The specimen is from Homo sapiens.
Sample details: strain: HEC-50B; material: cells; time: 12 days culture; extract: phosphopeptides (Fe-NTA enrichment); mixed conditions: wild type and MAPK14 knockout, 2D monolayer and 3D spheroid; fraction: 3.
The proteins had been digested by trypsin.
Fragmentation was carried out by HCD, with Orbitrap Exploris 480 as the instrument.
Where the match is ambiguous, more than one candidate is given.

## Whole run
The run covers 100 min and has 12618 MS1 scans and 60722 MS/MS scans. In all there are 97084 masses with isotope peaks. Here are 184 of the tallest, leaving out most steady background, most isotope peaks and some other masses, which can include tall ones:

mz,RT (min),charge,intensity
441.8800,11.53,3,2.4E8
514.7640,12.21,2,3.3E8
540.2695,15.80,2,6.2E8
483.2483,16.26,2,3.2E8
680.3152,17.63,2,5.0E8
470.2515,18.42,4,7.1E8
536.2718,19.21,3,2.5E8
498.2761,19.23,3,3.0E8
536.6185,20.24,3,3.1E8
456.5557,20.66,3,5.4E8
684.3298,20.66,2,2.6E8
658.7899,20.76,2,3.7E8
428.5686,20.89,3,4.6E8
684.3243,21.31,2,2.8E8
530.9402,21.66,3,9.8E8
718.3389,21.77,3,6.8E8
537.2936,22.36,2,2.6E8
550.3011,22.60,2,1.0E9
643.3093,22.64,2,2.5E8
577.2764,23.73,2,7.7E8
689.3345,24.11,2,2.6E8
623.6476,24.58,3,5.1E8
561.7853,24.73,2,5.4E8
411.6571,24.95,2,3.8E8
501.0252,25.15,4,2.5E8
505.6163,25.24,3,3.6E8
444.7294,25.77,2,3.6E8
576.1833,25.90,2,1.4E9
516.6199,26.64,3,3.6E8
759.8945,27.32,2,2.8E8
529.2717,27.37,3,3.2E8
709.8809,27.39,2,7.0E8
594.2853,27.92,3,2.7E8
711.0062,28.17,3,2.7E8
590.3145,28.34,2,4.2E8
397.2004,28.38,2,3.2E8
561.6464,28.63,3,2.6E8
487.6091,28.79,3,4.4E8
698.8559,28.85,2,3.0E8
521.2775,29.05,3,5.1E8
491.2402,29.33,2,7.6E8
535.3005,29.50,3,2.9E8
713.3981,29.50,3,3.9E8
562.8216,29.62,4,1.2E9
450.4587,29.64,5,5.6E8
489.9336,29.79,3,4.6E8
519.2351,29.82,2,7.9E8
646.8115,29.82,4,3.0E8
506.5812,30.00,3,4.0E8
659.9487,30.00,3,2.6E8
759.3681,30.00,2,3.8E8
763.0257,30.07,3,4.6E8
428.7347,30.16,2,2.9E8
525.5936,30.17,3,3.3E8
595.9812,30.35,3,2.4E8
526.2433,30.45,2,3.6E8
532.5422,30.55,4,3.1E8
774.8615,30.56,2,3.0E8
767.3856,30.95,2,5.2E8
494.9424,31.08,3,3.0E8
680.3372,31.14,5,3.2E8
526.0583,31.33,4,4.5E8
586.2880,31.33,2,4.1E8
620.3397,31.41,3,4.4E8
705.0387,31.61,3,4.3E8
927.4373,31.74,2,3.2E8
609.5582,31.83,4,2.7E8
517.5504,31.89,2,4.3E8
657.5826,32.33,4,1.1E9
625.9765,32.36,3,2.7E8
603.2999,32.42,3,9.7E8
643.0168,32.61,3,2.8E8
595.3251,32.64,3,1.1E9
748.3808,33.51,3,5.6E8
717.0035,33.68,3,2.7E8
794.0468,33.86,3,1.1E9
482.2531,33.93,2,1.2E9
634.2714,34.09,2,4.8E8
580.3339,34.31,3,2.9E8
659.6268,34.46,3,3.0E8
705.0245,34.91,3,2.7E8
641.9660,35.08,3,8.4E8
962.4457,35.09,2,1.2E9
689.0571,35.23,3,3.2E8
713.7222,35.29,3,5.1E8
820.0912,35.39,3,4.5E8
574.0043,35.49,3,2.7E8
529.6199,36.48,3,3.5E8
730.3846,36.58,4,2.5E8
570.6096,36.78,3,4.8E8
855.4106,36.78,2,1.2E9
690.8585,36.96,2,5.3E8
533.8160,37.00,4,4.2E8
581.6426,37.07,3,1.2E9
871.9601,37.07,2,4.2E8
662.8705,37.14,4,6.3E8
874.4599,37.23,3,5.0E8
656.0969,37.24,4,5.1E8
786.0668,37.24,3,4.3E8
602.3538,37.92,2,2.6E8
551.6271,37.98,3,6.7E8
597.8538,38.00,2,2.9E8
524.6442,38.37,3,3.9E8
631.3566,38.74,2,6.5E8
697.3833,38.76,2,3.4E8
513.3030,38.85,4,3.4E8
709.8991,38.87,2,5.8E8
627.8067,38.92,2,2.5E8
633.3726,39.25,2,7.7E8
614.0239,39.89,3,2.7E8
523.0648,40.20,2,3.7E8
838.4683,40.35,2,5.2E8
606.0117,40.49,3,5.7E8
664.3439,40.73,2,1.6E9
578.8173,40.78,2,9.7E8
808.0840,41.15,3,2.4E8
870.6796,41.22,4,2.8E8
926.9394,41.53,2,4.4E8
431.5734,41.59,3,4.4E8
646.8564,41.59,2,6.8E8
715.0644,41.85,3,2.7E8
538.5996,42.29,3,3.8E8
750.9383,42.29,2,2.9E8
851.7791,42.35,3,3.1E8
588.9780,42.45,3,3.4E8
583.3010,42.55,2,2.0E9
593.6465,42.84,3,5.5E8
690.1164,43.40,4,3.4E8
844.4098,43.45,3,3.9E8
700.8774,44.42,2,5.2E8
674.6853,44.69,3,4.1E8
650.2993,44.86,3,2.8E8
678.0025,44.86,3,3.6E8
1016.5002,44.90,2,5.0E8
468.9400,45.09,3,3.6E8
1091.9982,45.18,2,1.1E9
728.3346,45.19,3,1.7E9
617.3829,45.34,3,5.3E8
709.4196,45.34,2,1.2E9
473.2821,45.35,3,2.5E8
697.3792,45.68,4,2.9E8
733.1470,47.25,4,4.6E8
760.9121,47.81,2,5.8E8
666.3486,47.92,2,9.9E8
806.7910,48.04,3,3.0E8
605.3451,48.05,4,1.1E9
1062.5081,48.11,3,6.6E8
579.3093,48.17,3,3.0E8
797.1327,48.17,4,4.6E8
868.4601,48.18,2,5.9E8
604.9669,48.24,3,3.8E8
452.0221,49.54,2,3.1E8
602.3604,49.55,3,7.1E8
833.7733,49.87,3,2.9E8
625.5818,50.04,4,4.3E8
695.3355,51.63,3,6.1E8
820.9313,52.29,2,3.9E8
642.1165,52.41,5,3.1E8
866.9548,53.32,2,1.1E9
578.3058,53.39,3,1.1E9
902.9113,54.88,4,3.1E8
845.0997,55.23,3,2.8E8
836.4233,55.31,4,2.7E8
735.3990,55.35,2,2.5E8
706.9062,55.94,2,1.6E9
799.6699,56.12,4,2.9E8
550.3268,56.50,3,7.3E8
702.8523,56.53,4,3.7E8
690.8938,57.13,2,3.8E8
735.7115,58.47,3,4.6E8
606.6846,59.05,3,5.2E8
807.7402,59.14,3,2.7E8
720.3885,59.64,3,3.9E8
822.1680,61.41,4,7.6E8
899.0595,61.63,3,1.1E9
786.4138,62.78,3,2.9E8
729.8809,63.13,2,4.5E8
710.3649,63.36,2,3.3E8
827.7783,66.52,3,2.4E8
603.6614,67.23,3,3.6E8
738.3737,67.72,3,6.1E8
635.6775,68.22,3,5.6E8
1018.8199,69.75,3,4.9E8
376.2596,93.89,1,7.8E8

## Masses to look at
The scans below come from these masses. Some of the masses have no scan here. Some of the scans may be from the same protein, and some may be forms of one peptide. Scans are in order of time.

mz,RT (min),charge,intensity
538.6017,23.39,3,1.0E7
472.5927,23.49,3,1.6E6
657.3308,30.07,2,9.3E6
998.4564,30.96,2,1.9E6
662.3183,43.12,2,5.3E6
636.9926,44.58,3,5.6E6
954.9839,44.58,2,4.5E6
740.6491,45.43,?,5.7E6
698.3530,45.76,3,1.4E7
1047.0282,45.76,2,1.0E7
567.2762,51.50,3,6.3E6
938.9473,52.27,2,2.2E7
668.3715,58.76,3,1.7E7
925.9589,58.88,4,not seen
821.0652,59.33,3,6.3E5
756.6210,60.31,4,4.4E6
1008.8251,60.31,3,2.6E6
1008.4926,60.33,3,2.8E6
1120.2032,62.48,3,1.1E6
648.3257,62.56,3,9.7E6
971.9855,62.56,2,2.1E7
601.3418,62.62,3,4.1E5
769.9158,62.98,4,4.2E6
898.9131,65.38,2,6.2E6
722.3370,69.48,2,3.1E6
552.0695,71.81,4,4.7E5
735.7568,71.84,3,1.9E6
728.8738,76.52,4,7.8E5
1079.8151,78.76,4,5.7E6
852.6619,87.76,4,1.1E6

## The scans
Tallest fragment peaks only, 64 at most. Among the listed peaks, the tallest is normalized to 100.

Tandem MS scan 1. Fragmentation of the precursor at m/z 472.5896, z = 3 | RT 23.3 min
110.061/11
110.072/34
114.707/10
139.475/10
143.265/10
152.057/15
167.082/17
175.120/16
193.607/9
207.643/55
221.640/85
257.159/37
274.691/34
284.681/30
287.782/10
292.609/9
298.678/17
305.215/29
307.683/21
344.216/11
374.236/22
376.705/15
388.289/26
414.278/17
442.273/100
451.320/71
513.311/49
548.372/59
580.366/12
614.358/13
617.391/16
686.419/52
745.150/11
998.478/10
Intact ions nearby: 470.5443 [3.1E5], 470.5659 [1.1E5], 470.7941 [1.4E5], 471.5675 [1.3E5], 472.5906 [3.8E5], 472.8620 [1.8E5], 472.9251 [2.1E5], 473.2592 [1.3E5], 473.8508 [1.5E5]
Matches:
#1 [TMTpro]-HATSS[Phospho]PK[TMTpro], probable, 85%
#2 [TMTpro]-HATS[Phospho]SPK[TMTpro], outside chance, 10%
Same sequence; the site is what is uncertain.
Assignments for the first candidate: 451.320 (y1), 548.372 (y2), 274.691 (y2(2+)), 442.273 (b1), 221.640 (b1(2+)), 513.311 (b2), 257.159 (b2(2+)), 614.358 (b3), 307.683 (b3(2+)), 617.391 (y3-H3PO4), 298.678 (b3-H2O(2+)), 414.278 (a1), 110.072 (Imm-H), 305.215 (tag ion)

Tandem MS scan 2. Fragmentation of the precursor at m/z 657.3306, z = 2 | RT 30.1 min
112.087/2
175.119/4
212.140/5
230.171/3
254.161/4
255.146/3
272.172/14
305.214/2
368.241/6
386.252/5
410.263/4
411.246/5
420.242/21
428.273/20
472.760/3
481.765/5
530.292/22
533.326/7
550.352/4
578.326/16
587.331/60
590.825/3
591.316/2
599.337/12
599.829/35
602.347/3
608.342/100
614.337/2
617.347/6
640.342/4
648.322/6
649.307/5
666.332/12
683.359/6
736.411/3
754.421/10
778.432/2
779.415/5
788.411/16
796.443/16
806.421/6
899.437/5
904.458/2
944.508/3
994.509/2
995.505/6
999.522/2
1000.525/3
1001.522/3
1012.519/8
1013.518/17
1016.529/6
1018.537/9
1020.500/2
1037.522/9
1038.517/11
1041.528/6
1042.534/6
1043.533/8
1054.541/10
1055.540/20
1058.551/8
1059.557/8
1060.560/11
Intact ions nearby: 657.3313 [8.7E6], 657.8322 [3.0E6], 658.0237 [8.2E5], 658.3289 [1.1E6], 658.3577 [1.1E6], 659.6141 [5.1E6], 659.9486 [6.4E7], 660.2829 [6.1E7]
Matches:
#1 [TMTpro]-DLS[Phospho]ADRPR, secure, 99%
Assignments: 175.119 (y1), 272.172 (y2), 428.273 (y3), 614.337 (y5), 420.242 (b1), 533.326 (b2), 254.161 (y2-H2O), 255.146 (y2-NH3), 410.263 (y3-H2O), 411.246 (y3-NH3), 683.359 (y6-H3PO4), 796.443 (y7-H3PO4), 602.347 (b3-H3PO4), 788.411 (b5-H3PO4), 944.508 (b6-H3PO4), 472.760 (b6-H3PO4(2+)), 608.342 (precursor-H3PO4(2+)), 648.322 (precursor-H2O(2+)), 112.087 (Imm-R-NH3), 305.214 (tag ion)

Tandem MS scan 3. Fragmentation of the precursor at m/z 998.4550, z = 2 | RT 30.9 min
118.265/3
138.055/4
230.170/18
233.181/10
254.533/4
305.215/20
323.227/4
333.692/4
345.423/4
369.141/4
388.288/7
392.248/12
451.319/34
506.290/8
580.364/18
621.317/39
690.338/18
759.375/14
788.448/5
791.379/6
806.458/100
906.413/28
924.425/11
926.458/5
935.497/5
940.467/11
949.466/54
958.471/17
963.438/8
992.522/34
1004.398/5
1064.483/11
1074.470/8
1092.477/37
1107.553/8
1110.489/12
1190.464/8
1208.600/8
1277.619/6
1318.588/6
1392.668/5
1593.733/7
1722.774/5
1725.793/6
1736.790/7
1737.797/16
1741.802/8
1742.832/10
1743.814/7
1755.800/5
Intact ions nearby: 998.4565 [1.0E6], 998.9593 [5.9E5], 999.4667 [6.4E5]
Matches:
#1 [TMTpro]-SNDS[Phospho]TDGEPEEK[TMTpro], probable, 95%
Assignments: 451.319 (y1), 580.364 (y2), 806.458 (y4), 935.497 (y5), 992.522 (y6), 1107.553 (y7), 1208.600 (y8), 392.248 (b1), 506.290 (b2), 621.317 (b3), 1004.398 (b6), 1190.464 (b8), 788.448 (y4-H2O), 1277.619 (y9-H3PO4), 690.338 (b4-H3PO4), 791.379 (b5-H3PO4), 906.413 (b6-H3PO4), 963.438 (b7-H3PO4), 1092.477 (b8-H3PO4), 1318.588 (b10-H3PO4), 949.466 (precursor-H3PO4(2+)), 305.215 (tag ion)

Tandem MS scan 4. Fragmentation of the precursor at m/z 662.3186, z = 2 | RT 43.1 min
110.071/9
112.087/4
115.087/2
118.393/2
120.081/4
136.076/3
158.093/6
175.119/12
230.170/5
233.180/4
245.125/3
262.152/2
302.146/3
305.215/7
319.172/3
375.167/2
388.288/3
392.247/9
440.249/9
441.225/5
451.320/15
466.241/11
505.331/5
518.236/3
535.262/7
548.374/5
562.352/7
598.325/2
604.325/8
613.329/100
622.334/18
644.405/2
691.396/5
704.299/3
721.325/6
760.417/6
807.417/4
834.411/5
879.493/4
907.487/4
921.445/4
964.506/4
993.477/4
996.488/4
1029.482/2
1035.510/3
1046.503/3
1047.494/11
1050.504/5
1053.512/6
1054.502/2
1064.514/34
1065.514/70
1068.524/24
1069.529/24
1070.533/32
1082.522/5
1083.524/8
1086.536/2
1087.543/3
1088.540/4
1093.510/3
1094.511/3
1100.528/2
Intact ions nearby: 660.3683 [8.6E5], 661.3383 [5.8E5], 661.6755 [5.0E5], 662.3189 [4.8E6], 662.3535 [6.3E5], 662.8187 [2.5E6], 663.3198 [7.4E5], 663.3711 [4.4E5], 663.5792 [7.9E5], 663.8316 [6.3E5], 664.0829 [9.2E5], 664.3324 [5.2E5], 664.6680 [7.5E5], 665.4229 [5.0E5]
Matches:
#1 [TMTpro]-SLGES[Phospho]FGSR, secure, 99%
Assignments: 175.119 (y1), 262.152 (y2), 319.172 (y3), 466.241 (y4), 392.247 (b1), 505.331 (b2), 562.352 (b3), 691.396 (b4), 158.093 (y1-NH3), 245.125 (y2-NH3), 302.146 (y3-NH3), 535.262 (y5-H3PO4), 721.325 (y7-H3PO4), 834.411 (y8-H3PO4), 760.417 (b5-H3PO4), 907.487 (b6-H3PO4), 964.506 (b7-H3PO4), 613.329 (precursor-H3PO4(2+)), 112.087 (Imm-R-NH3), 120.081 (Imm-F), 305.215 (tag ion)

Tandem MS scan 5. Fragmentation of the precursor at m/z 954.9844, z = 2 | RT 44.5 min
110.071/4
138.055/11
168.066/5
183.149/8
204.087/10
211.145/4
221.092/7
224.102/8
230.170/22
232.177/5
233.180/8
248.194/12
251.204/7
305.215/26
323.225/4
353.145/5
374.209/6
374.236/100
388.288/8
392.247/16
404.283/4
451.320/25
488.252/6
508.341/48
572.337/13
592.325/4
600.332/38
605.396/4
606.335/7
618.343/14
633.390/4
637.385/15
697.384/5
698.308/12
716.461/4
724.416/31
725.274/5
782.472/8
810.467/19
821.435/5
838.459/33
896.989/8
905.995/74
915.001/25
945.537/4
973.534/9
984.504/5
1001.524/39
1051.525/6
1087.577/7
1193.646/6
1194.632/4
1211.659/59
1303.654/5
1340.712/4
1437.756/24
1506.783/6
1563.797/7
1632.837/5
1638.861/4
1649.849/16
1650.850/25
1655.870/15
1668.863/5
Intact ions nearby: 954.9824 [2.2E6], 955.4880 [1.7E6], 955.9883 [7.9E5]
Matches:
#1 [TMTpro]-S[Phospho]PEPIYNSEGK[TMTpro], secure, 99%
Assignments: 451.320 (y1), 508.341 (y2), 637.385 (y3), 724.416 (y4), 838.459 (y5), 1001.524 (y6), 1211.659 (y8), 606.335 (y8(2+)), 1340.712 (y9), 1437.756 (y10), 698.308 (b3), 821.435 (y5-NH3), 984.504 (y6-NH3), 1193.646 (y8-H2O), 1194.632 (y8-NH3), 600.332 (b3-H3PO4), 697.384 (b4-H3PO4), 810.467 (b5-H3PO4), 973.534 (b6-H3PO4), 1087.577 (b7-H3PO4), 1303.654 (b9-H3PO4), 905.995 (precursor-H3PO4(2+)), 183.149 (int PI-CO), 211.145 (int PI), 374.209 (int PIY), 488.252 (int PIYN), 305.215 (tag ion)

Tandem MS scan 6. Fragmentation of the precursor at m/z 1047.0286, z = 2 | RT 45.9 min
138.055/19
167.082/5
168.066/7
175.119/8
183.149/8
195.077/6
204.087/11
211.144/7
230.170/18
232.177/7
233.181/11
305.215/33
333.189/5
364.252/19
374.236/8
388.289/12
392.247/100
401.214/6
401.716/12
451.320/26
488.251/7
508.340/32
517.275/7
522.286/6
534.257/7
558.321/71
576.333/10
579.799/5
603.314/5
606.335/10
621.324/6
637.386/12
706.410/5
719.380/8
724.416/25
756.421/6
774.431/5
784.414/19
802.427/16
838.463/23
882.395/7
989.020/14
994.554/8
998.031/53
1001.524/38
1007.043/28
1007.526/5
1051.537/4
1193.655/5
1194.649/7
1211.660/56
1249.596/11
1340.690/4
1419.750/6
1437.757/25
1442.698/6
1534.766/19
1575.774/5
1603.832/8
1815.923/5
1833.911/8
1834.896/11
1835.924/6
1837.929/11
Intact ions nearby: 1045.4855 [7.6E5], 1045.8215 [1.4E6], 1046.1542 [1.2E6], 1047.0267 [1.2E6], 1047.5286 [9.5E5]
Against scan 5, the neutral mass is about 184.09 Da heavier. Recurring here: scan 5's y3, y4, y5, y6, y8, y8(2+), y9 and y10. Moved by the same mass: that scan's b3 to 882.395 (b5 here).
Matches:
#1 [TMTpro]-SPS[Phospho]PEPIYNSEGK[TMTpro], secure, 99%
Assignments: 451.320 (y1), 508.340 (y2), 637.386 (y3), 724.416 (y4), 838.463 (y5), 1001.524 (y6), 1211.660 (y8), 606.335 (y8(2+)), 1340.690 (y9), 1437.757 (y10), 719.380 (y10(2+)), 392.247 (b1), 882.395 (b5), 706.410 (y4-H2O), 1193.655 (y8-H2O), 1419.750 (y10-H2O), 1603.832 (y12-H3PO4), 802.427 (y12-H3PO4(2+)), 558.321 (b3-H3PO4), 784.414 (b5-H3PO4), 994.554 (b7-H3PO4), 364.252 (a1), 998.031 (precursor-H3PO4(2+)), 183.149 (int PI-CO), 211.144 (int PI), 488.251 (int PIYN), 305.215 (tag ion), 1194.649 (y8-H2O+i)

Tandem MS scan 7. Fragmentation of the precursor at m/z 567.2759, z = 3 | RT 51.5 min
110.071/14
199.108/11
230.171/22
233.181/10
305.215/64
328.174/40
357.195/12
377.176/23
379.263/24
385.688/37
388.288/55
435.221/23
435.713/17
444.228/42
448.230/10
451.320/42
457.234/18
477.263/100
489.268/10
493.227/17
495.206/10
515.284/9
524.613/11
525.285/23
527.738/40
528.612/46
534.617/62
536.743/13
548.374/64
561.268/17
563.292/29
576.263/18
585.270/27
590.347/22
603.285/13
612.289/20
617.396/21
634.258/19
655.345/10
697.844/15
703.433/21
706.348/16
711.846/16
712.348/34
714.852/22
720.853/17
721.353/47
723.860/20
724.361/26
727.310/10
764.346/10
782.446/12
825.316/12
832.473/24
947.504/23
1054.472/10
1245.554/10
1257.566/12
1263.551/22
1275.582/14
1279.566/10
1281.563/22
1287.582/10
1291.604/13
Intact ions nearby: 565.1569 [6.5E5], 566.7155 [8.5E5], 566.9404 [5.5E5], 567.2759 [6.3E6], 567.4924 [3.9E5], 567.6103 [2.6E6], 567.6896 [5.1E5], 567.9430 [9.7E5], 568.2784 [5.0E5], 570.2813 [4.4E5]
Matches: no peptide assigned

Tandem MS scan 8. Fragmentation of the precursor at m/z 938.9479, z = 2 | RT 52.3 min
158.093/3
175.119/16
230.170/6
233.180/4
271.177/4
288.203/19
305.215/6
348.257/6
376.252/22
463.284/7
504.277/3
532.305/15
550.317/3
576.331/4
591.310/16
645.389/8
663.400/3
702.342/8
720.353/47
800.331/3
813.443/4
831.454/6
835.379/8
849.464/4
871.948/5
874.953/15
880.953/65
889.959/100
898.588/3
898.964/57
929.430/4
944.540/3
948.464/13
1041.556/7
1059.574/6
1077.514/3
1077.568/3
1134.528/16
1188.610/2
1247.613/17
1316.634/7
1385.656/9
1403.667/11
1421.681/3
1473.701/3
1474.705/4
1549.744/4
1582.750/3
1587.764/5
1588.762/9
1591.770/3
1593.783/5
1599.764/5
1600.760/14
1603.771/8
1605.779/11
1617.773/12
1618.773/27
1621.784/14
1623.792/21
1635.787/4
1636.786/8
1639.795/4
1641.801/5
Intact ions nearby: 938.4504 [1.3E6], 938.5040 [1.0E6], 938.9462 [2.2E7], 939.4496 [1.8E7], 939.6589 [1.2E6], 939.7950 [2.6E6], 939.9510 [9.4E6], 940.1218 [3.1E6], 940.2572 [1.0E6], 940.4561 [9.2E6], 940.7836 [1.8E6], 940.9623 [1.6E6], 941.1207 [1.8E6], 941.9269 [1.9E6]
Matches:
#1 [TMTpro]-ASS[Phospho]LGEIDESSELR, secure, 99%
Assignments: 175.119 (y1), 288.203 (y2), 504.277 (y4), 591.310 (y5), 720.353 (y6), 835.379 (y7), 948.464 (y8), 1077.514 (y9), 1134.528 (y10), 1247.613 (y11), 376.252 (b1), 463.284 (b2), 929.430 (b6), 158.093 (y1-NH3), 271.177 (y2-NH3), 702.342 (y6-H2O), 1316.634 (y12-H3PO4), 1403.667 (y13-H3PO4), 532.305 (b3-H3PO4), 645.389 (b4-H3PO4), 831.454 (b6-H3PO4), 944.540 (b7-H3PO4), 1059.574 (b8-H3PO4), 1188.610 (b9-H3PO4), 348.257 (a1), 889.959 (precursor-H3PO4(2+)), 305.215 (tag ion)

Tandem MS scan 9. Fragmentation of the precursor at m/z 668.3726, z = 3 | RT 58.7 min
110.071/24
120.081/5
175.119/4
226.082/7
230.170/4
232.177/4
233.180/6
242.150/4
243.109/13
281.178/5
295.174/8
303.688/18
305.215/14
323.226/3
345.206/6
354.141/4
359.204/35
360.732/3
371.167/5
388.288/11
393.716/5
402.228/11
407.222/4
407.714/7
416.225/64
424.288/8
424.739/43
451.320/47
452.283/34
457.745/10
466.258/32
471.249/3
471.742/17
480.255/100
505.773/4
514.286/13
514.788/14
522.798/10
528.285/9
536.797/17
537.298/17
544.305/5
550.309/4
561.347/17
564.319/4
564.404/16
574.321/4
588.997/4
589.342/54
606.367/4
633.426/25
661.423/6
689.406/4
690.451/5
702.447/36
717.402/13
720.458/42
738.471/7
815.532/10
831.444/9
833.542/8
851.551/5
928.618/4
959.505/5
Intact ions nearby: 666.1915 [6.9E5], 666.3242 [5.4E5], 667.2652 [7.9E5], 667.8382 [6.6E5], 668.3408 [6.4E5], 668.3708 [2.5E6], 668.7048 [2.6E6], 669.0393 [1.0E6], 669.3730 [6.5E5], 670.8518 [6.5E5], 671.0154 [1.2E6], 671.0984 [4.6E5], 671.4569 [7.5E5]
Matches:
#1 [TMTpro]-FHQNQLLSS[Phospho]LK[TMTpro], probable, 90%
#2 [TMTpro]-FHQNQLLS[Phospho]SLK[TMTpro], outside chance, 5%
Same sequence; the site is what is uncertain.
Assignments for the first candidate: 451.320 (y1), 564.404 (y2), 452.283 (b1), 589.342 (b2), 295.174 (b2(2+)), 717.402 (b3), 359.204 (b3(2+)), 831.444 (b4), 416.225 (b4(2+)), 959.505 (b5), 480.255 (b5(2+)), 536.797 (b6(2+)), 633.426 (y3-H3PO4), 720.458 (y4-H3PO4), 360.732 (y4-H3PO4(2+)), 833.542 (y5-H3PO4), 457.745 (y5-NH3(2+)), 407.222 (b4-H2O(2+)), 407.714 (b4-NH3(2+)), 471.249 (b5-H2O(2+)), 471.742 (b5-NH3(2+)), 528.285 (b6-NH3(2+)), 424.288 (a1), 561.347 (a2), 689.406 (a3), 242.150 (int QL), 243.109 (int QN), 371.167 (int QNQ), 110.071 (Imm-H), 120.081 (Imm-F), 305.215 (tag ion), 537.298 (b6(2+)+i)

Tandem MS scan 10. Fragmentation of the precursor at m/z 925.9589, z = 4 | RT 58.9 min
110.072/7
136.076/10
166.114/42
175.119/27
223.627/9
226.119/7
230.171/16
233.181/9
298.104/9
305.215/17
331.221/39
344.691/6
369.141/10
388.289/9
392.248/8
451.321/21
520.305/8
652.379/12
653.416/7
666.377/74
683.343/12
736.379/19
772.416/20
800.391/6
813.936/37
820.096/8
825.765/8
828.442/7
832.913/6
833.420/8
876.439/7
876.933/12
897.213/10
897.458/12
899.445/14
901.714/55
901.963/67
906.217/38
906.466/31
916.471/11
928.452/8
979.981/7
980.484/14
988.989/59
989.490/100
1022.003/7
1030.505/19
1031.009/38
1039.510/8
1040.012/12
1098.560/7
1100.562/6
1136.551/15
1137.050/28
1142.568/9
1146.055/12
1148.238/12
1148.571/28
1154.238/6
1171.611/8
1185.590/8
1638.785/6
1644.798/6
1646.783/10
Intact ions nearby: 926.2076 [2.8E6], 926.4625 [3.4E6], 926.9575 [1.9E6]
Matches:
#1 [TMTpro]-SQSEYK[TMTpro]PDT[Phospho]PQSGLEYSGIQELEDRR, secure, 99%
Assignments: 175.119 (y1), 331.221 (y2), 166.114 (y2(2+)), 223.627 (y3(2+)), 344.691 (y5(2+)), 683.343 (y11(2+)), 832.913 (y14(2+)), 876.439 (y15(2+)), 988.989 (y17(2+)), 392.248 (b1), 520.305 (b2), 736.379 (b4), 899.445 (b5), 666.377 (b6(2+)), 772.416 (b8(2+)), 800.391 (y6-NH3), 928.452 (y7-NH3), 1098.560 (y9-NH3), 1185.590 (y10-NH3), 979.981 (y17-H2O(2+)), 980.484 (y17-NH3(2+)), 1030.505 (y18-H3PO4(2+)), 1136.551 (y20-H3PO4(2+)), 813.936 (b9-H3PO4(2+)), 226.119 (int PQ), 136.076 (Imm-Y), 305.215 (tag ion), 833.420 (y14(2+)+i), 989.490 (y17(2+)+i), 1031.009 (y18-H3PO4(2+)+i), 1137.050 (y20-H3PO4(2+)+i)

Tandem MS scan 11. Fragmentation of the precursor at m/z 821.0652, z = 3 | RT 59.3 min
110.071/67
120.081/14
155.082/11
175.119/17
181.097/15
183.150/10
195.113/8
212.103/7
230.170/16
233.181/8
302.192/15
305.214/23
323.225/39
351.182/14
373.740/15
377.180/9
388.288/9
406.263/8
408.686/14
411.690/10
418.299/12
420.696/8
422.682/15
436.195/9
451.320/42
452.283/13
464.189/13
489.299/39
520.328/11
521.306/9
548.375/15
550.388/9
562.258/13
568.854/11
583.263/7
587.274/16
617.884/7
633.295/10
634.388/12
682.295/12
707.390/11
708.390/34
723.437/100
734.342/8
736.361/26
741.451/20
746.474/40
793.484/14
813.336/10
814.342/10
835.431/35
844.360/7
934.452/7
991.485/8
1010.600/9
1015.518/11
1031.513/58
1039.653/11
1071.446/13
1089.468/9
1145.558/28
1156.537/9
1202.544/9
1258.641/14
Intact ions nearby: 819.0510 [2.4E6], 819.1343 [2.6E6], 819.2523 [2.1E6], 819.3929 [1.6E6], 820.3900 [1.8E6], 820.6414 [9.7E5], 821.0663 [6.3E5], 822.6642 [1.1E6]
Matches:
#1 [TMTpro]-TT[Phospho]PC[Carbamidomethyl]SSAIINPLSTAGNSER selected as M+1, secure, 98%
Assignments: 175.119 (y1), 562.258 (y5), 633.295 (y6), 734.342 (y7), 934.452 (y9), 1031.513 (y10), 1145.558 (y11), 1258.641 (y12), 406.263 (b1), 587.274 (b2), 844.360 (b4), 1089.468 (b7), 1202.544 (b8), 489.299 (b2-H3PO4), 991.485 (b7-H3PO4), 1071.446 (b7-H2O), 305.214 (tag ion)

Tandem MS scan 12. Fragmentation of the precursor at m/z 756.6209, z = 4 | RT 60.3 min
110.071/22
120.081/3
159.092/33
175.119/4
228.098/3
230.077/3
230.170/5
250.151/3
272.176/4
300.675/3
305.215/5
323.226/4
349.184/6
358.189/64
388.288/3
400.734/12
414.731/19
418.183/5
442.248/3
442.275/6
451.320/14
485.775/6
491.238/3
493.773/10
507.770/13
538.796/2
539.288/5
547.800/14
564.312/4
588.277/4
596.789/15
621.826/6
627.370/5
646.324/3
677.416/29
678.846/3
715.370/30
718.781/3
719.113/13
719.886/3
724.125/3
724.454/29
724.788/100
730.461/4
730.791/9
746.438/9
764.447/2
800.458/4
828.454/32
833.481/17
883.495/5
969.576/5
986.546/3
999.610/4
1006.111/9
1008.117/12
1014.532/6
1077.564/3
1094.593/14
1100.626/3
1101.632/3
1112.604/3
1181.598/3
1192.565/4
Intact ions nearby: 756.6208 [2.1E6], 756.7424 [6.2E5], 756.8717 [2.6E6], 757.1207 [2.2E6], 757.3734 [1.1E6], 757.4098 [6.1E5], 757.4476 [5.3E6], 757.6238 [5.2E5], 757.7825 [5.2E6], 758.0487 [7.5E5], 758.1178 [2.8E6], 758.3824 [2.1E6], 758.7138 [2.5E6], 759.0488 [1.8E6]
Matches:
#1 [TMTpro]-HGTDLWIDNMSSAVPNHS[Phospho]PEK[TMTpro], secure, 99%
Assignments: 451.320 (y1), 677.416 (y3), 491.238 (y5(2+)), 1192.565 (y7), 596.789 (y7(2+)), 646.324 (y8(2+)), 442.275 (b1), 250.151 (b2(2+)), 300.675 (b3(2+)), 715.370 (b4), 358.189 (b4(2+)), 828.454 (b5), 414.731 (b5(2+)), 1014.532 (b6), 507.770 (b6(2+)), 564.312 (b7(2+)), 621.826 (b8(2+)), 678.846 (b9(2+)), 746.438 (y4-H3PO4), 883.495 (y5-H3PO4), 442.248 (y5-H3PO4(2+)), 1094.593 (y7-H3PO4), 547.800 (y7-H3PO4(2+)), 588.277 (y7-NH3(2+)), 719.886 (y11-H3PO4(2+)), 349.184 (b4-H2O(2+)), 800.458 (a5), 986.546 (a6), 230.077 (int DN), 110.071 (Imm-H), 159.092 (Imm-W), 305.215 (tag ion)

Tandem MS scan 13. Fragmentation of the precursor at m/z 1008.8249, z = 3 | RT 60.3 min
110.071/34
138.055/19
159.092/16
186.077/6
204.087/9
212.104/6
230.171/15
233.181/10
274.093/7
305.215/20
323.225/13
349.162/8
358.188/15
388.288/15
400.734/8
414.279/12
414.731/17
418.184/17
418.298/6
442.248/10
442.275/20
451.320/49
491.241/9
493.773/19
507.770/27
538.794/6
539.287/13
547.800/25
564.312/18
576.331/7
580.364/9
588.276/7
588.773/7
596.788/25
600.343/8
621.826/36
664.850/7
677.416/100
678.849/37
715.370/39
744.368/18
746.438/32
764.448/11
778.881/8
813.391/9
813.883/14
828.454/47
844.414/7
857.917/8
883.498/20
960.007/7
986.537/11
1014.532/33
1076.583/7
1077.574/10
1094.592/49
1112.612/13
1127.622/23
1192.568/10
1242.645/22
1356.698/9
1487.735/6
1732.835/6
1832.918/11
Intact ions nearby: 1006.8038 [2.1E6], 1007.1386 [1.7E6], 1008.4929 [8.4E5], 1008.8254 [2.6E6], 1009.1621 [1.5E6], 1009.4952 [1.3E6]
Matches:
#1 [TMTpro]-HGTDLWIDNMSSAVPNHS[Phospho]PEK[TMTpro] selected as M+1, secure, 99%
Assignments: 451.320 (y1), 580.364 (y2), 677.416 (y3), 844.414 (y4), 491.241 (y5(2+)), 1192.568 (y7), 596.788 (y7(2+)), 442.275 (b1), 600.343 (b3), 715.370 (b4), 358.188 (b4(2+)), 828.454 (b5), 414.731 (b5(2+)), 1014.532 (b6), 507.770 (b6(2+)), 1127.622 (b7), 564.312 (b7(2+)), 1242.645 (b8), 621.826 (b8(2+)), 1356.698 (b9), 678.849 (b9(2+)), 1487.735 (b10), 744.368 (b10(2+)), 1732.835 (b13), 746.438 (y4-H3PO4), 883.498 (y5-H3PO4), 442.248 (y5-H3PO4(2+)), 1094.592 (y7-H3PO4), 547.800 (y7-H3PO4(2+)), 588.276 (y7-NH3(2+)), 778.881 (b11-H2O(2+)), 857.917 (b13-H2O(2+)), 414.279 (a1), 986.537 (a6), 212.104 (int PN), 349.162 (int PNH), 110.071 (Imm-H), 159.092 (Imm-W), 305.215 (tag ion), 588.773 (y7-NH3(2+)+i)

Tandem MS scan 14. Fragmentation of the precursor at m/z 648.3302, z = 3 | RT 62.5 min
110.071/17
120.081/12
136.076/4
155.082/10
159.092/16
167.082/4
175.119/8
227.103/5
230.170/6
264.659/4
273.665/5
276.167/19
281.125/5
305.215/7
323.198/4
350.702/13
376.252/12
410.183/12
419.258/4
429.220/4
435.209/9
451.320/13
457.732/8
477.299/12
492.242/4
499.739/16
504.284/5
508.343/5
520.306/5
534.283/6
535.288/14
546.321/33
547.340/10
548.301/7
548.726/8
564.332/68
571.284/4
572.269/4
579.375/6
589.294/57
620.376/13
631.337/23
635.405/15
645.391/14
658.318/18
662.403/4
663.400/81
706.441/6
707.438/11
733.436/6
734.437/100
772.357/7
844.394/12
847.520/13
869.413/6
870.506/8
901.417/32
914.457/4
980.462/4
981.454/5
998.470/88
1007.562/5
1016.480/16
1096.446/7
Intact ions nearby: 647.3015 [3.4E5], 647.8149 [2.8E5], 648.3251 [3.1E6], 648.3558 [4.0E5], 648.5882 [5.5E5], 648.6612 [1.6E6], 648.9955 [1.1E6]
Matches:
#1 [TMTpro]-ATSVALPGWS[Phospho]PSETR, probable, 90%
Assignments: 175.119 (y1), 276.167 (y2), 492.242 (y4), 589.294 (y5), 1096.446 (y9), 548.726 (y9(2+)), 376.252 (b1), 477.299 (b2), 564.332 (b3), 663.400 (b4), 734.437 (b5), 847.520 (b6), 571.284 (y5-H2O), 572.269 (y5-NH3), 658.318 (y6-H3PO4), 844.394 (y7-H3PO4), 901.417 (y8-H3PO4), 998.470 (y9-H3PO4), 499.739 (y9-H3PO4(2+)), 546.321 (b3-H2O), 645.391 (b4-H2O), 635.405 (a4), 706.441 (a5), 155.082 (int PG), 159.092 (Imm-W), 305.215 (tag ion)

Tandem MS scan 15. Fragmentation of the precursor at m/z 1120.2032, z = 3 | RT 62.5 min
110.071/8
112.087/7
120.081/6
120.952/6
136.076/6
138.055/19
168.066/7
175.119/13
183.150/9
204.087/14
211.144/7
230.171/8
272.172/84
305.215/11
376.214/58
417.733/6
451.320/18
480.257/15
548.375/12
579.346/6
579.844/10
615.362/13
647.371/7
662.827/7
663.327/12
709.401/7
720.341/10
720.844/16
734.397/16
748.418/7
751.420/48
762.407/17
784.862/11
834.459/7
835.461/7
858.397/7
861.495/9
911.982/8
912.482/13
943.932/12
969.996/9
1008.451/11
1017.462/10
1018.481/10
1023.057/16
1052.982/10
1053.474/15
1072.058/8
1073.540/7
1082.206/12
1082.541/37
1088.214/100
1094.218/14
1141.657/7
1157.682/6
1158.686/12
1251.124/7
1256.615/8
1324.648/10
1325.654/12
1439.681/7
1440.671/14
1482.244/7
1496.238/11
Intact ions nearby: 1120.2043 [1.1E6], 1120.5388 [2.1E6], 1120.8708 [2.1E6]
Matches:
#1 [TMTpro]-GREDVSNFDDEFTSEAPILT[Phospho]PPREPR, probable, 90%
Assignments: 175.119 (y1), 272.172 (y2), 751.420 (y6), 376.214 (y6(2+)), 762.407 (b4), 1324.648 (b9), 662.827 (b9(2+)), 1439.681 (b10), 720.341 (b10(2+)), 784.862 (b11(2+)), 858.397 (b12(2+)), 734.397 (y6-NH3), 834.459 (y7-H3PO4), 417.733 (y7-H3PO4(2+)), 1157.682 (y10-H3PO4), 579.346 (y10-H3PO4(2+)), 1008.451 (b15-NH3(2+)), 480.257 (int PPRE), 112.087 (Imm-R-NH3), 120.081 (Imm-F), 305.215 (tag ion), 720.844 (b10(2+)+i), 835.461 (y7-H3PO4+i), 1325.654 (b9+i)

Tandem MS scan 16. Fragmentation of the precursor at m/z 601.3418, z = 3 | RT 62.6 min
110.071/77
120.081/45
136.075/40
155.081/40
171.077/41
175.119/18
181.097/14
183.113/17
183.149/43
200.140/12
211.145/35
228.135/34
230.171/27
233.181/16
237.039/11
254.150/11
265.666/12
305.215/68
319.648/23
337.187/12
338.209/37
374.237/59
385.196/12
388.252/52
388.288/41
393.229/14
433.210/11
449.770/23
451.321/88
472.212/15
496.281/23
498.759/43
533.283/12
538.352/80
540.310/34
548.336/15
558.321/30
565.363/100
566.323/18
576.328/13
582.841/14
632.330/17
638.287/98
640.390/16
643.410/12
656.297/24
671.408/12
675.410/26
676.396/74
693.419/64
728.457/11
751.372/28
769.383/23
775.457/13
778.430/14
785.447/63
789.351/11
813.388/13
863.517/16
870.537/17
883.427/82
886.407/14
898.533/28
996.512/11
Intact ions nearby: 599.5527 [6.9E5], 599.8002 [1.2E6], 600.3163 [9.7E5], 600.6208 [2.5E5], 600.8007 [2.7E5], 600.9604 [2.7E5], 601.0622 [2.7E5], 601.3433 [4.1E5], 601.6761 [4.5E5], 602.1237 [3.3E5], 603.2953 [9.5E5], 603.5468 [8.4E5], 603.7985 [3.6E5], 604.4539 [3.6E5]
Matches:
#1 [TMTpro]-S[Phospho]PSLNLLQNK[TMTpro], secure, 99%
Assignments: 451.321 (y1), 565.363 (y2), 693.419 (y3), 472.212 (b1), 656.297 (b3), 769.383 (b4), 883.427 (b5), 996.512 (b6), 548.336 (y2-NH3), 675.410 (y3-H2O), 676.396 (y3-NH3), 558.321 (b3-H3PO4), 638.287 (b3-H2O), 671.408 (b4-H3PO4), 751.372 (b4-H2O), 785.447 (b5-H3PO4), 898.533 (b6-H3PO4), 305.215 (tag ion)

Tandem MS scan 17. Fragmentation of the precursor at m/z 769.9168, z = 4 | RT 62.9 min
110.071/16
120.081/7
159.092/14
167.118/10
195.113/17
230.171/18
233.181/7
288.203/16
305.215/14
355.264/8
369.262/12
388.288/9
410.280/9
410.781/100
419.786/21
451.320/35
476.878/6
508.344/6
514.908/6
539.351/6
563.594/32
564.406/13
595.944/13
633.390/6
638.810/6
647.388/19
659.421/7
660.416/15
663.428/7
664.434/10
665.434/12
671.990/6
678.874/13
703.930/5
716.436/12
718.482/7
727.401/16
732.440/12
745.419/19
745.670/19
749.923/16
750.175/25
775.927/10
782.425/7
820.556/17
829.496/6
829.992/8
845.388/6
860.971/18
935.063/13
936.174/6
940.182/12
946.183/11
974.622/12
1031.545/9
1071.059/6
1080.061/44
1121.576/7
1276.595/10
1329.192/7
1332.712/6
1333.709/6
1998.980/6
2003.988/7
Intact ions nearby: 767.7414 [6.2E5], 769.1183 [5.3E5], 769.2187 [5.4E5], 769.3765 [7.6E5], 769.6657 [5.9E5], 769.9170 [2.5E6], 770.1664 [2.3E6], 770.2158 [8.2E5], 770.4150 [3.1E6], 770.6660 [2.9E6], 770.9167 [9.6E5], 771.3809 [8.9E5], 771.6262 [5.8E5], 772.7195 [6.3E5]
Matches:
#1 [TMTpro]-K[TMTpro]T[Phospho]PPEDC[Carbamidomethyl]EGPFRPAEILK[TMTpro], probable, 90%
Assignments: 451.320 (y1), 564.406 (y2), 974.622 (y6), 716.436 (y10(2+)), 860.971 (y12(2+)), 1080.061 (y16(2+)), 369.262 (b1(2+)), 1071.059 (y16-H2O(2+)), 1121.576 (y17-H3PO4(2+)), 820.556 (b2-H3PO4), 410.781 (b2-H3PO4(2+)), 745.419 (precursor-H3PO4(4+)), 120.081 (Imm-F), 305.215 (tag ion), 745.670 (precursor-H3PO4(4+)+i)

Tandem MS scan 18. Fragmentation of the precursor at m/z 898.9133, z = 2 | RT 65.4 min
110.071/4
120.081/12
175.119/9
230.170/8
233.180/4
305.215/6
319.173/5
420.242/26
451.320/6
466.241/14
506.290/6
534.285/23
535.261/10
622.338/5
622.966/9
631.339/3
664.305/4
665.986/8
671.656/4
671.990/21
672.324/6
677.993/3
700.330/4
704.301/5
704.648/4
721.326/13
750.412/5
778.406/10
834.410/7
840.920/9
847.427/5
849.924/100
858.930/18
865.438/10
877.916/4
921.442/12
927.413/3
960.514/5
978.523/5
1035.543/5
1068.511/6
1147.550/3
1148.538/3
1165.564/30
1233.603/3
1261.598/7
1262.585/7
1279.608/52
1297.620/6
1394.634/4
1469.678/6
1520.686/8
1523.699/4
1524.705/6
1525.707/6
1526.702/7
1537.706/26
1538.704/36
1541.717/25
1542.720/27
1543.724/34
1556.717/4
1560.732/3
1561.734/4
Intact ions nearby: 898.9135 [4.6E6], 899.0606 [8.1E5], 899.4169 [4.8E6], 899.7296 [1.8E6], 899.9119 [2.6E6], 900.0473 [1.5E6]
Relative to scan 4, the neutral mass is about 473.19 Da heavier. Shared peaks include scan 4's y1, y3 and y4. Shifted by that mass: that scan's b1 to 865.438 (b5 here), b2 to 978.523 (b6 here), b3 to 1035.543 (b7 here).
Matches:
#1 [TMTpro]-DNPFSLGES[Phospho]FGSR, secure, 99%
Assignments: 175.119 (y1), 319.173 (y3), 466.241 (y4), 420.242 (b1), 534.285 (b2), 631.339 (b3), 778.406 (b4), 865.438 (b5), 978.523 (b6), 1035.543 (b7), 535.261 (y5-H3PO4), 664.305 (y6-H3PO4), 721.326 (y7-H3PO4), 834.410 (y8-H3PO4), 921.442 (y9-H3PO4), 1068.511 (y10-H3PO4), 1165.564 (y11-H3PO4), 1279.608 (y12-H3PO4), 847.427 (b5-H2O), 960.514 (b6-H2O), 1147.550 (b8-NH3), 1233.603 (b9-H3PO4), 506.290 (a2), 750.412 (a4), 849.924 (precursor-H3PO4(2+)), 120.081 (Imm-F), 305.215 (tag ion)

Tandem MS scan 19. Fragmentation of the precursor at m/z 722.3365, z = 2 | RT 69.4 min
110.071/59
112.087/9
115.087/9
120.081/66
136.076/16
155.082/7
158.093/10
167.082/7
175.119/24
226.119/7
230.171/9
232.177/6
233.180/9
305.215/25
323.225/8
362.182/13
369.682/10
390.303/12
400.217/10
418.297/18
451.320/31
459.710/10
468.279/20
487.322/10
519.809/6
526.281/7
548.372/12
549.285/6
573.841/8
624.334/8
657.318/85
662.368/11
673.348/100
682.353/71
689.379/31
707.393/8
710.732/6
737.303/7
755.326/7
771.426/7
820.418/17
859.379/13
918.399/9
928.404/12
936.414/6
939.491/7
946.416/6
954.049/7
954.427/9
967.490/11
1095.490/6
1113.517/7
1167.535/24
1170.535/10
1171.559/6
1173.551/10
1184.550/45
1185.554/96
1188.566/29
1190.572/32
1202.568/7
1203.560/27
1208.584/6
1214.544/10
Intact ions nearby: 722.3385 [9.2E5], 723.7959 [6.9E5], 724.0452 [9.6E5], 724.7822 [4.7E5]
Matches:
#1 [TMTpro]-IS[Phospho]SDMFFGR, secure, 98%
Assignments: 175.119 (y1), 526.281 (y4), 657.318 (y5), 859.379 (y7), 418.297 (b1), 918.399 (b5), 158.093 (y1-NH3), 362.182 (y3-NH3), 755.326 (y6-NH3), 928.404 (y8-H3PO4), 487.322 (b2-H3PO4), 689.379 (b4-H3PO4), 820.418 (b5-H3PO4), 967.490 (b6-H3PO4), 390.303 (a1), 673.348 (precursor-H3PO4(2+)), 112.087 (Imm-R-NH3), 120.081 (Imm-F), 305.215 (tag ion)

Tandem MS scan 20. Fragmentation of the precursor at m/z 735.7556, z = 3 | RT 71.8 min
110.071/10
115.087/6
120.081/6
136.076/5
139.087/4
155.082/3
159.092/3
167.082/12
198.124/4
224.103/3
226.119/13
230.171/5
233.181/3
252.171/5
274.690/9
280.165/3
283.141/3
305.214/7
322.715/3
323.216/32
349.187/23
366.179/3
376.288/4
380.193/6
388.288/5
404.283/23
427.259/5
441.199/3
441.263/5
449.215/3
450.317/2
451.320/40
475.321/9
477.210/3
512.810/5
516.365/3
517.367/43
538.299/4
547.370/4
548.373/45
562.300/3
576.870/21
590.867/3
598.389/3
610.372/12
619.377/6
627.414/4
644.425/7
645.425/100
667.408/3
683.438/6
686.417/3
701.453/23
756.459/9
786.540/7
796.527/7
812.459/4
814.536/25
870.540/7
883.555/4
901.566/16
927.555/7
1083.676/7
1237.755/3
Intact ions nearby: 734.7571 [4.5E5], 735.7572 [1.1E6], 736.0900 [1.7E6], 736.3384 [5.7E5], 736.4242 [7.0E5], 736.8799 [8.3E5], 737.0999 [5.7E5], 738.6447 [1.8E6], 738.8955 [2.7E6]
Matches:
#1 [TMTpro]-VLPSISLS[Phospho]PGPQPPK[TMTpro], secure, 98%
Assignments: 451.320 (y1), 548.373 (y2), 274.690 (y2(2+)), 645.425 (y3), 323.216 (y3(2+)), 870.540 (y5), 927.555 (y6), 512.810 (y7(2+)), 404.283 (b1), 517.367 (b2), 701.453 (b4), 814.536 (b5), 901.566 (b6), 627.414 (y3-H2O), 756.459 (y4-NH3), 427.259 (y5-NH3(2+)), 683.438 (b4-H2O), 796.527 (b5-H2O), 883.555 (b6-H2O), 1083.676 (b8-H3PO4), 1237.755 (b10-H3PO4), 376.288 (a1), 786.540 (a5), 155.082 (int PG), 198.124 (int PQ-CO), 226.119 (int PQ), 283.141 (int GPQ), 380.193 (int PGPQ), 305.214 (tag ion)

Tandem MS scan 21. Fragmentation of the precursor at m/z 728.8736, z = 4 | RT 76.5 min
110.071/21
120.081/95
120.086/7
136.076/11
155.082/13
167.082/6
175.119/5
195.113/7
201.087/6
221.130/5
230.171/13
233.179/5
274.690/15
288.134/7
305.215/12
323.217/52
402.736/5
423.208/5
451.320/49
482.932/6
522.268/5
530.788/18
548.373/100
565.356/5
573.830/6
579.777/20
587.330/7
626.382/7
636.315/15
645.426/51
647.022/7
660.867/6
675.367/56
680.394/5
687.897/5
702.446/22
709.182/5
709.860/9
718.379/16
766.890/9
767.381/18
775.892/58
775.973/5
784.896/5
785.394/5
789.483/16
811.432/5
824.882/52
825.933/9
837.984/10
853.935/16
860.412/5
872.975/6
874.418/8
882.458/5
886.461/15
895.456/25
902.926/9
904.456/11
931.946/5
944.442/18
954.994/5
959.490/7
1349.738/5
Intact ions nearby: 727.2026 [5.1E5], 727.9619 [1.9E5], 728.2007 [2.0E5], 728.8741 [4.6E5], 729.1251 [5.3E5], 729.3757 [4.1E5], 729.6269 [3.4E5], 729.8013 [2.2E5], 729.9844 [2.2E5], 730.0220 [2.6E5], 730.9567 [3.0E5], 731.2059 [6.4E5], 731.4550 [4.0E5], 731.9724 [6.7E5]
Matches:
#1 [TMTpro]-SS[Phospho]RSQLDLFDDVGTFASGPPK[TMTpro], outside chance, 35%
#2 [TMTpro]-SSRS[Phospho]QLDLFDDVGTFASGPPK[TMTpro], outside chance, 30%
#3 [TMTpro]-S[Phospho]SRSQLDLFDDVGTFASGPPK[TMTpro], outside chance, 30%
Same sequence; the site is what is uncertain.
Assignments for the first candidate: 451.320 (y1), 548.373 (y2), 274.690 (y2(2+)), 645.426 (y3), 323.217 (y3(2+)), 702.446 (y4), 789.483 (y5), 522.268 (b6(2+)), 579.777 (b7(2+)), 636.315 (b8(2+)), 709.860 (b9(2+)), 824.882 (b11(2+)), 874.418 (b12(2+)), 902.926 (b13(2+)), 530.788 (b7-H3PO4(2+)), 587.330 (b8-H3PO4(2+)), 660.867 (b9-H3PO4(2+)), 718.379 (b10-H3PO4(2+)), 775.892 (b11-H3PO4(2+)), 853.935 (b13-H3PO4(2+)), 904.456 (b14-H3PO4(2+)), 944.442 (b14-H2O(2+)), 155.082 (int GP), 195.113 (int PP), 120.081 (Imm-F), 305.215 (tag ion)

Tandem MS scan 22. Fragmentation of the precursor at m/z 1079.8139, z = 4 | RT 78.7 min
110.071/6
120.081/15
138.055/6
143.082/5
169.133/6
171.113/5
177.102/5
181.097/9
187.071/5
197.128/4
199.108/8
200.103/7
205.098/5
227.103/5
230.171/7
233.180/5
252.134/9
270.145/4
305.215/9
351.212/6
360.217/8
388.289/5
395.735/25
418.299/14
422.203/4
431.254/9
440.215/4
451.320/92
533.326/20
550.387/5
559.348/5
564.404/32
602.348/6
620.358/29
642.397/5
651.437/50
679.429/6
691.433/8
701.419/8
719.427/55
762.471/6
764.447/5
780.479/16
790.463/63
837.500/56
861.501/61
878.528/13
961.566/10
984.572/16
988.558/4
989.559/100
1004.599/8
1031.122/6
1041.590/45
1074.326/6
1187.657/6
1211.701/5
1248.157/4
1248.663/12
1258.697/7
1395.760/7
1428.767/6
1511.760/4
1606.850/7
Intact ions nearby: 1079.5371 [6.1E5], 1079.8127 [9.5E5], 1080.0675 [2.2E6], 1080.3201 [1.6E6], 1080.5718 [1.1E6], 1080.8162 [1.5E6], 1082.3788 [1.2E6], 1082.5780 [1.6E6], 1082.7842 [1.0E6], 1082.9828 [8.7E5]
Matches:
#1 [TMTpro]-IDSVAAQPTATS[Phospho]PVVYTRPAISSFSSSGIGFGESLK[TMTpro], favoured, 80%
#2 [TMTpro]-IDSVAAQPTAT[Phospho]SPVVYTRPAISSFSSSGIGFGESLK[TMTpro], outside chance, 10%
Same sequence; the site is what is uncertain.
Assignments for the first candidate: 451.320 (y1), 564.404 (y2), 651.437 (y3), 780.479 (y4), 837.500 (y5), 984.572 (y6), 1041.590 (y7), 1211.701 (y9), 1248.157 (y21(2+)), 1395.760 (y24(2+)), 418.299 (b1), 533.326 (b2), 620.358 (b3), 719.427 (b4), 790.463 (b5), 861.501 (b6), 989.559 (b7), 1187.657 (b9), 1258.697 (b10), 762.471 (y4-H2O), 602.348 (b3-H2O), 701.419 (b4-H2O), 1428.767 (b12-H3PO4), 691.433 (a4), 961.566 (a7), 143.082 (int AA), 169.133 (int PV-CO), 171.113 (int VA), 177.102 (int GF-CO), 181.097 (int PT-H2O), 187.071 (int GE), 197.128 (int PV), 199.108 (int PT), 200.103 (int AQ), 205.098 (int GF), 252.134 (int PTA-H2O), 270.145 (int PTA), 120.081 (Imm-F), 305.215 (tag ion), 1248.663 (y21(2+)+i)

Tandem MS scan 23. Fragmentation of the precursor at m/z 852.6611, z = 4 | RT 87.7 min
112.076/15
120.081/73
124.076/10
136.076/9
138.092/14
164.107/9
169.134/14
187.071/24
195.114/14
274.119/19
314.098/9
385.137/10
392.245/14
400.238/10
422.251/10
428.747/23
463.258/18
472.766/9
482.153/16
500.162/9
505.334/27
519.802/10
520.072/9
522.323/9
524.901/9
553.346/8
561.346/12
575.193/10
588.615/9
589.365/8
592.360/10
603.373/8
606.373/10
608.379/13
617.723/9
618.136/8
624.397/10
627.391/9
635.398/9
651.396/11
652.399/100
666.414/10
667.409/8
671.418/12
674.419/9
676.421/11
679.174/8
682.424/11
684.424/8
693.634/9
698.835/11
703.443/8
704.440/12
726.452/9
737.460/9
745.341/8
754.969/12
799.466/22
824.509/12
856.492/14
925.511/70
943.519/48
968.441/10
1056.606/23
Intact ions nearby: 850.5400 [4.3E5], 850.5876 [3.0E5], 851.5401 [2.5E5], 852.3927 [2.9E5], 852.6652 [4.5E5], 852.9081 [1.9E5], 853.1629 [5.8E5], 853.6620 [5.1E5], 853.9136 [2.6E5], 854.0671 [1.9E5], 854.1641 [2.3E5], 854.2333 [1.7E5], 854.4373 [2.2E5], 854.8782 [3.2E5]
Matches:
#1 [TMTpro]-SLFFGSILAPVRS[Phospho]PQGPS[Phospho]PVLAEDSEGEG, uncertain, 50%
#2 [TMTpro]-SLFFGSILAPVRSPQGPS[Phospho]PVLAEDS[Phospho]EGEG, outside chance, 20%
#3 [TMTpro]-SLFFGSILAPVRS[Phospho]PQGPSPVLAEDS[Phospho]EGEG, outside chance, 20%
Same sequence; the site is what is uncertain.
Assignments for the first candidate: 392.245 (b1), 505.334 (b2), 652.399 (b3), 799.466 (b4), 856.492 (b5), 943.519 (b6), 1056.606 (b7), 187.071 (y2-H2O), 575.193 (y6-H2O), 925.511 (b6-H2O), 624.397 (a3), 745.341 (int PVRS[Phospho]PQ), 120.081 (Imm-F)

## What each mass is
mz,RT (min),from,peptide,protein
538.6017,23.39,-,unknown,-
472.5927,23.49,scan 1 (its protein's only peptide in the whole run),[TMTpro]-HATSS[Phospho]PK[TMTpro] (site uncertain),ADCY9 (rests on one peptide)
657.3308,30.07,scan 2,[TMTpro]-DLS[Phospho]ADRPR,ZFP36L1
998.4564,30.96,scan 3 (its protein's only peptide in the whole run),[TMTpro]-SNDS[Phospho]TDGEPEEK[TMTpro],BTAF1 (rests on one peptide)
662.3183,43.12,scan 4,[TMTpro]-SLGES[Phospho]FGSR,ARFGAP2
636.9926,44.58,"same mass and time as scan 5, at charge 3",[TMTpro]-S[Phospho]PEPIYNSEGK[TMTpro],SF1
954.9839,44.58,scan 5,[TMTpro]-S[Phospho]PEPIYNSEGK[TMTpro],SF1
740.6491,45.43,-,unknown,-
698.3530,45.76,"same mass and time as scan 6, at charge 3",[TMTpro]-SPS[Phospho]PEPIYNSEGK[TMTpro],SF1
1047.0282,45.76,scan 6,[TMTpro]-SPS[Phospho]PEPIYNSEGK[TMTpro],SF1
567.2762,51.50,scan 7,unknown,-
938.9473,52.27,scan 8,[TMTpro]-ASS[Phospho]LGEIDESSELR,PKN2
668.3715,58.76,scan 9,[TMTpro]-FHQNQLLSS[Phospho]LK[TMTpro] (site uncertain),ZFP36L1
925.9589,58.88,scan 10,[TMTpro]-SQSEYK[TMTpro]PDT[Phospho]PQSGLEYSGIQELEDRR,PKN2
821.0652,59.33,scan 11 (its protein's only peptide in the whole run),[TMTpro]-TT[Phospho]PC[Carbamidomethyl]SSAIINPLSTAGNSER selected as M+1,RIPK2 (rests on one peptide)
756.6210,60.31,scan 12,[TMTpro]-HGTDLWIDNMSSAVPNHS[Phospho]PEK[TMTpro],ARFGAP2
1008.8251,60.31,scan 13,[TMTpro]-HGTDLWIDNMSSAVPNHS[Phospho]PEK[TMTpro] selected as M+1,ARFGAP2
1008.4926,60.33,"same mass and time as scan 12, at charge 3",[TMTpro]-HGTDLWIDNMSSAVPNHS[Phospho]PEK[TMTpro],ARFGAP2
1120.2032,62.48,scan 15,[TMTpro]-GREDVSNFDDEFTSEAPILT[Phospho]PPREPR,PKN2
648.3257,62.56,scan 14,[TMTpro]-ATSVALPGWS[Phospho]PSETR,PKN2
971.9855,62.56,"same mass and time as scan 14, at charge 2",[TMTpro]-ATSVALPGWS[Phospho]PSETR,PKN2
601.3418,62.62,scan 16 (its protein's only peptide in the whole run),[TMTpro]-S[Phospho]PSLNLLQNK[TMTpro],RIPK2 (rests on one peptide)
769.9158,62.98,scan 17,[TMTpro]-K[TMTpro]T[Phospho]PPEDC[Carbamidomethyl]EGPFRPAEILK[TMTpro],NUP153
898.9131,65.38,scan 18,[TMTpro]-DNPFSLGES[Phospho]FGSR,ARFGAP2
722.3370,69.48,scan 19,[TMTpro]-IS[Phospho]SDMFFGR,ARFGAP2
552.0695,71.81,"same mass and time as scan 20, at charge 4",[TMTpro]-VLPSISLS[Phospho]PGPQPPK[TMTpro],RAD9A
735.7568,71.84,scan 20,[TMTpro]-VLPSISLS[Phospho]PGPQPPK[TMTpro],RAD9A
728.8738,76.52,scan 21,[TMTpro]-SS[Phospho]RSQLDLFDDVGTFASGPPK[TMTpro] (site uncertain),ARFGAP2
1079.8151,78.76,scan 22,[TMTpro]-IDSVAAQPTATS[Phospho]PVVYTRPAISSFSSSGIGFGESLK[TMTpro] (site uncertain),NUP153
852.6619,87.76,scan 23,[TMTpro]-SLFFGSILAPVRS[Phospho]PQGPS[Phospho]PVLAEDSEGEG (site uncertain),RAD9A

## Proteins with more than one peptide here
- Scans 2 and 9: 2 peptides of mRNA decay activator protein ZFP36L1 (ZFP36L1, Q07352). These scans cover residues 62-72 and 190-197 of its 338 residues.
- Scans 4, 12, 13, 18, 19 and 21: 5 peptides of ADP-ribosylation factor GTPase-activating protein 2 (ARFGAP2, Q8N6H7). These scans cover residues 129-149, 337-357, 360-372 and 431-439 of its 521 residues.
- Scans 5 and 6: 2 peptides of Splicing factor 1 (SF1, Q15637). These scans cover residues 80-92 of its 639 residues.
- Scans 8, 10, 14 and 15: 4 peptides of Serine/threonine-protein kinase N2 (PKN2, Q16513). These scans cover residues 351-365, 581-594, 620-645 and 939-964 of its 984 residues.
- Scans 11 and 16: 2 peptides of Receptor-interacting serine/threonine-protein kinase 2 (RIPK2, O43353). These scans cover residues 411-430 and 529-538 of its 540 residues.
- Scans 17 and 22: 2 peptides of Nuclear pore complex protein Nup153 (NUP153, P49790). These scans cover residues 587-604 and 622-657 of its 1475 residues.
- Scans 20 and 23: 2 peptides of Cell cycle checkpoint control protein RAD9A (RAD9A, Q99638). These scans cover residues 321-335 and 363-391 of its 391 residues.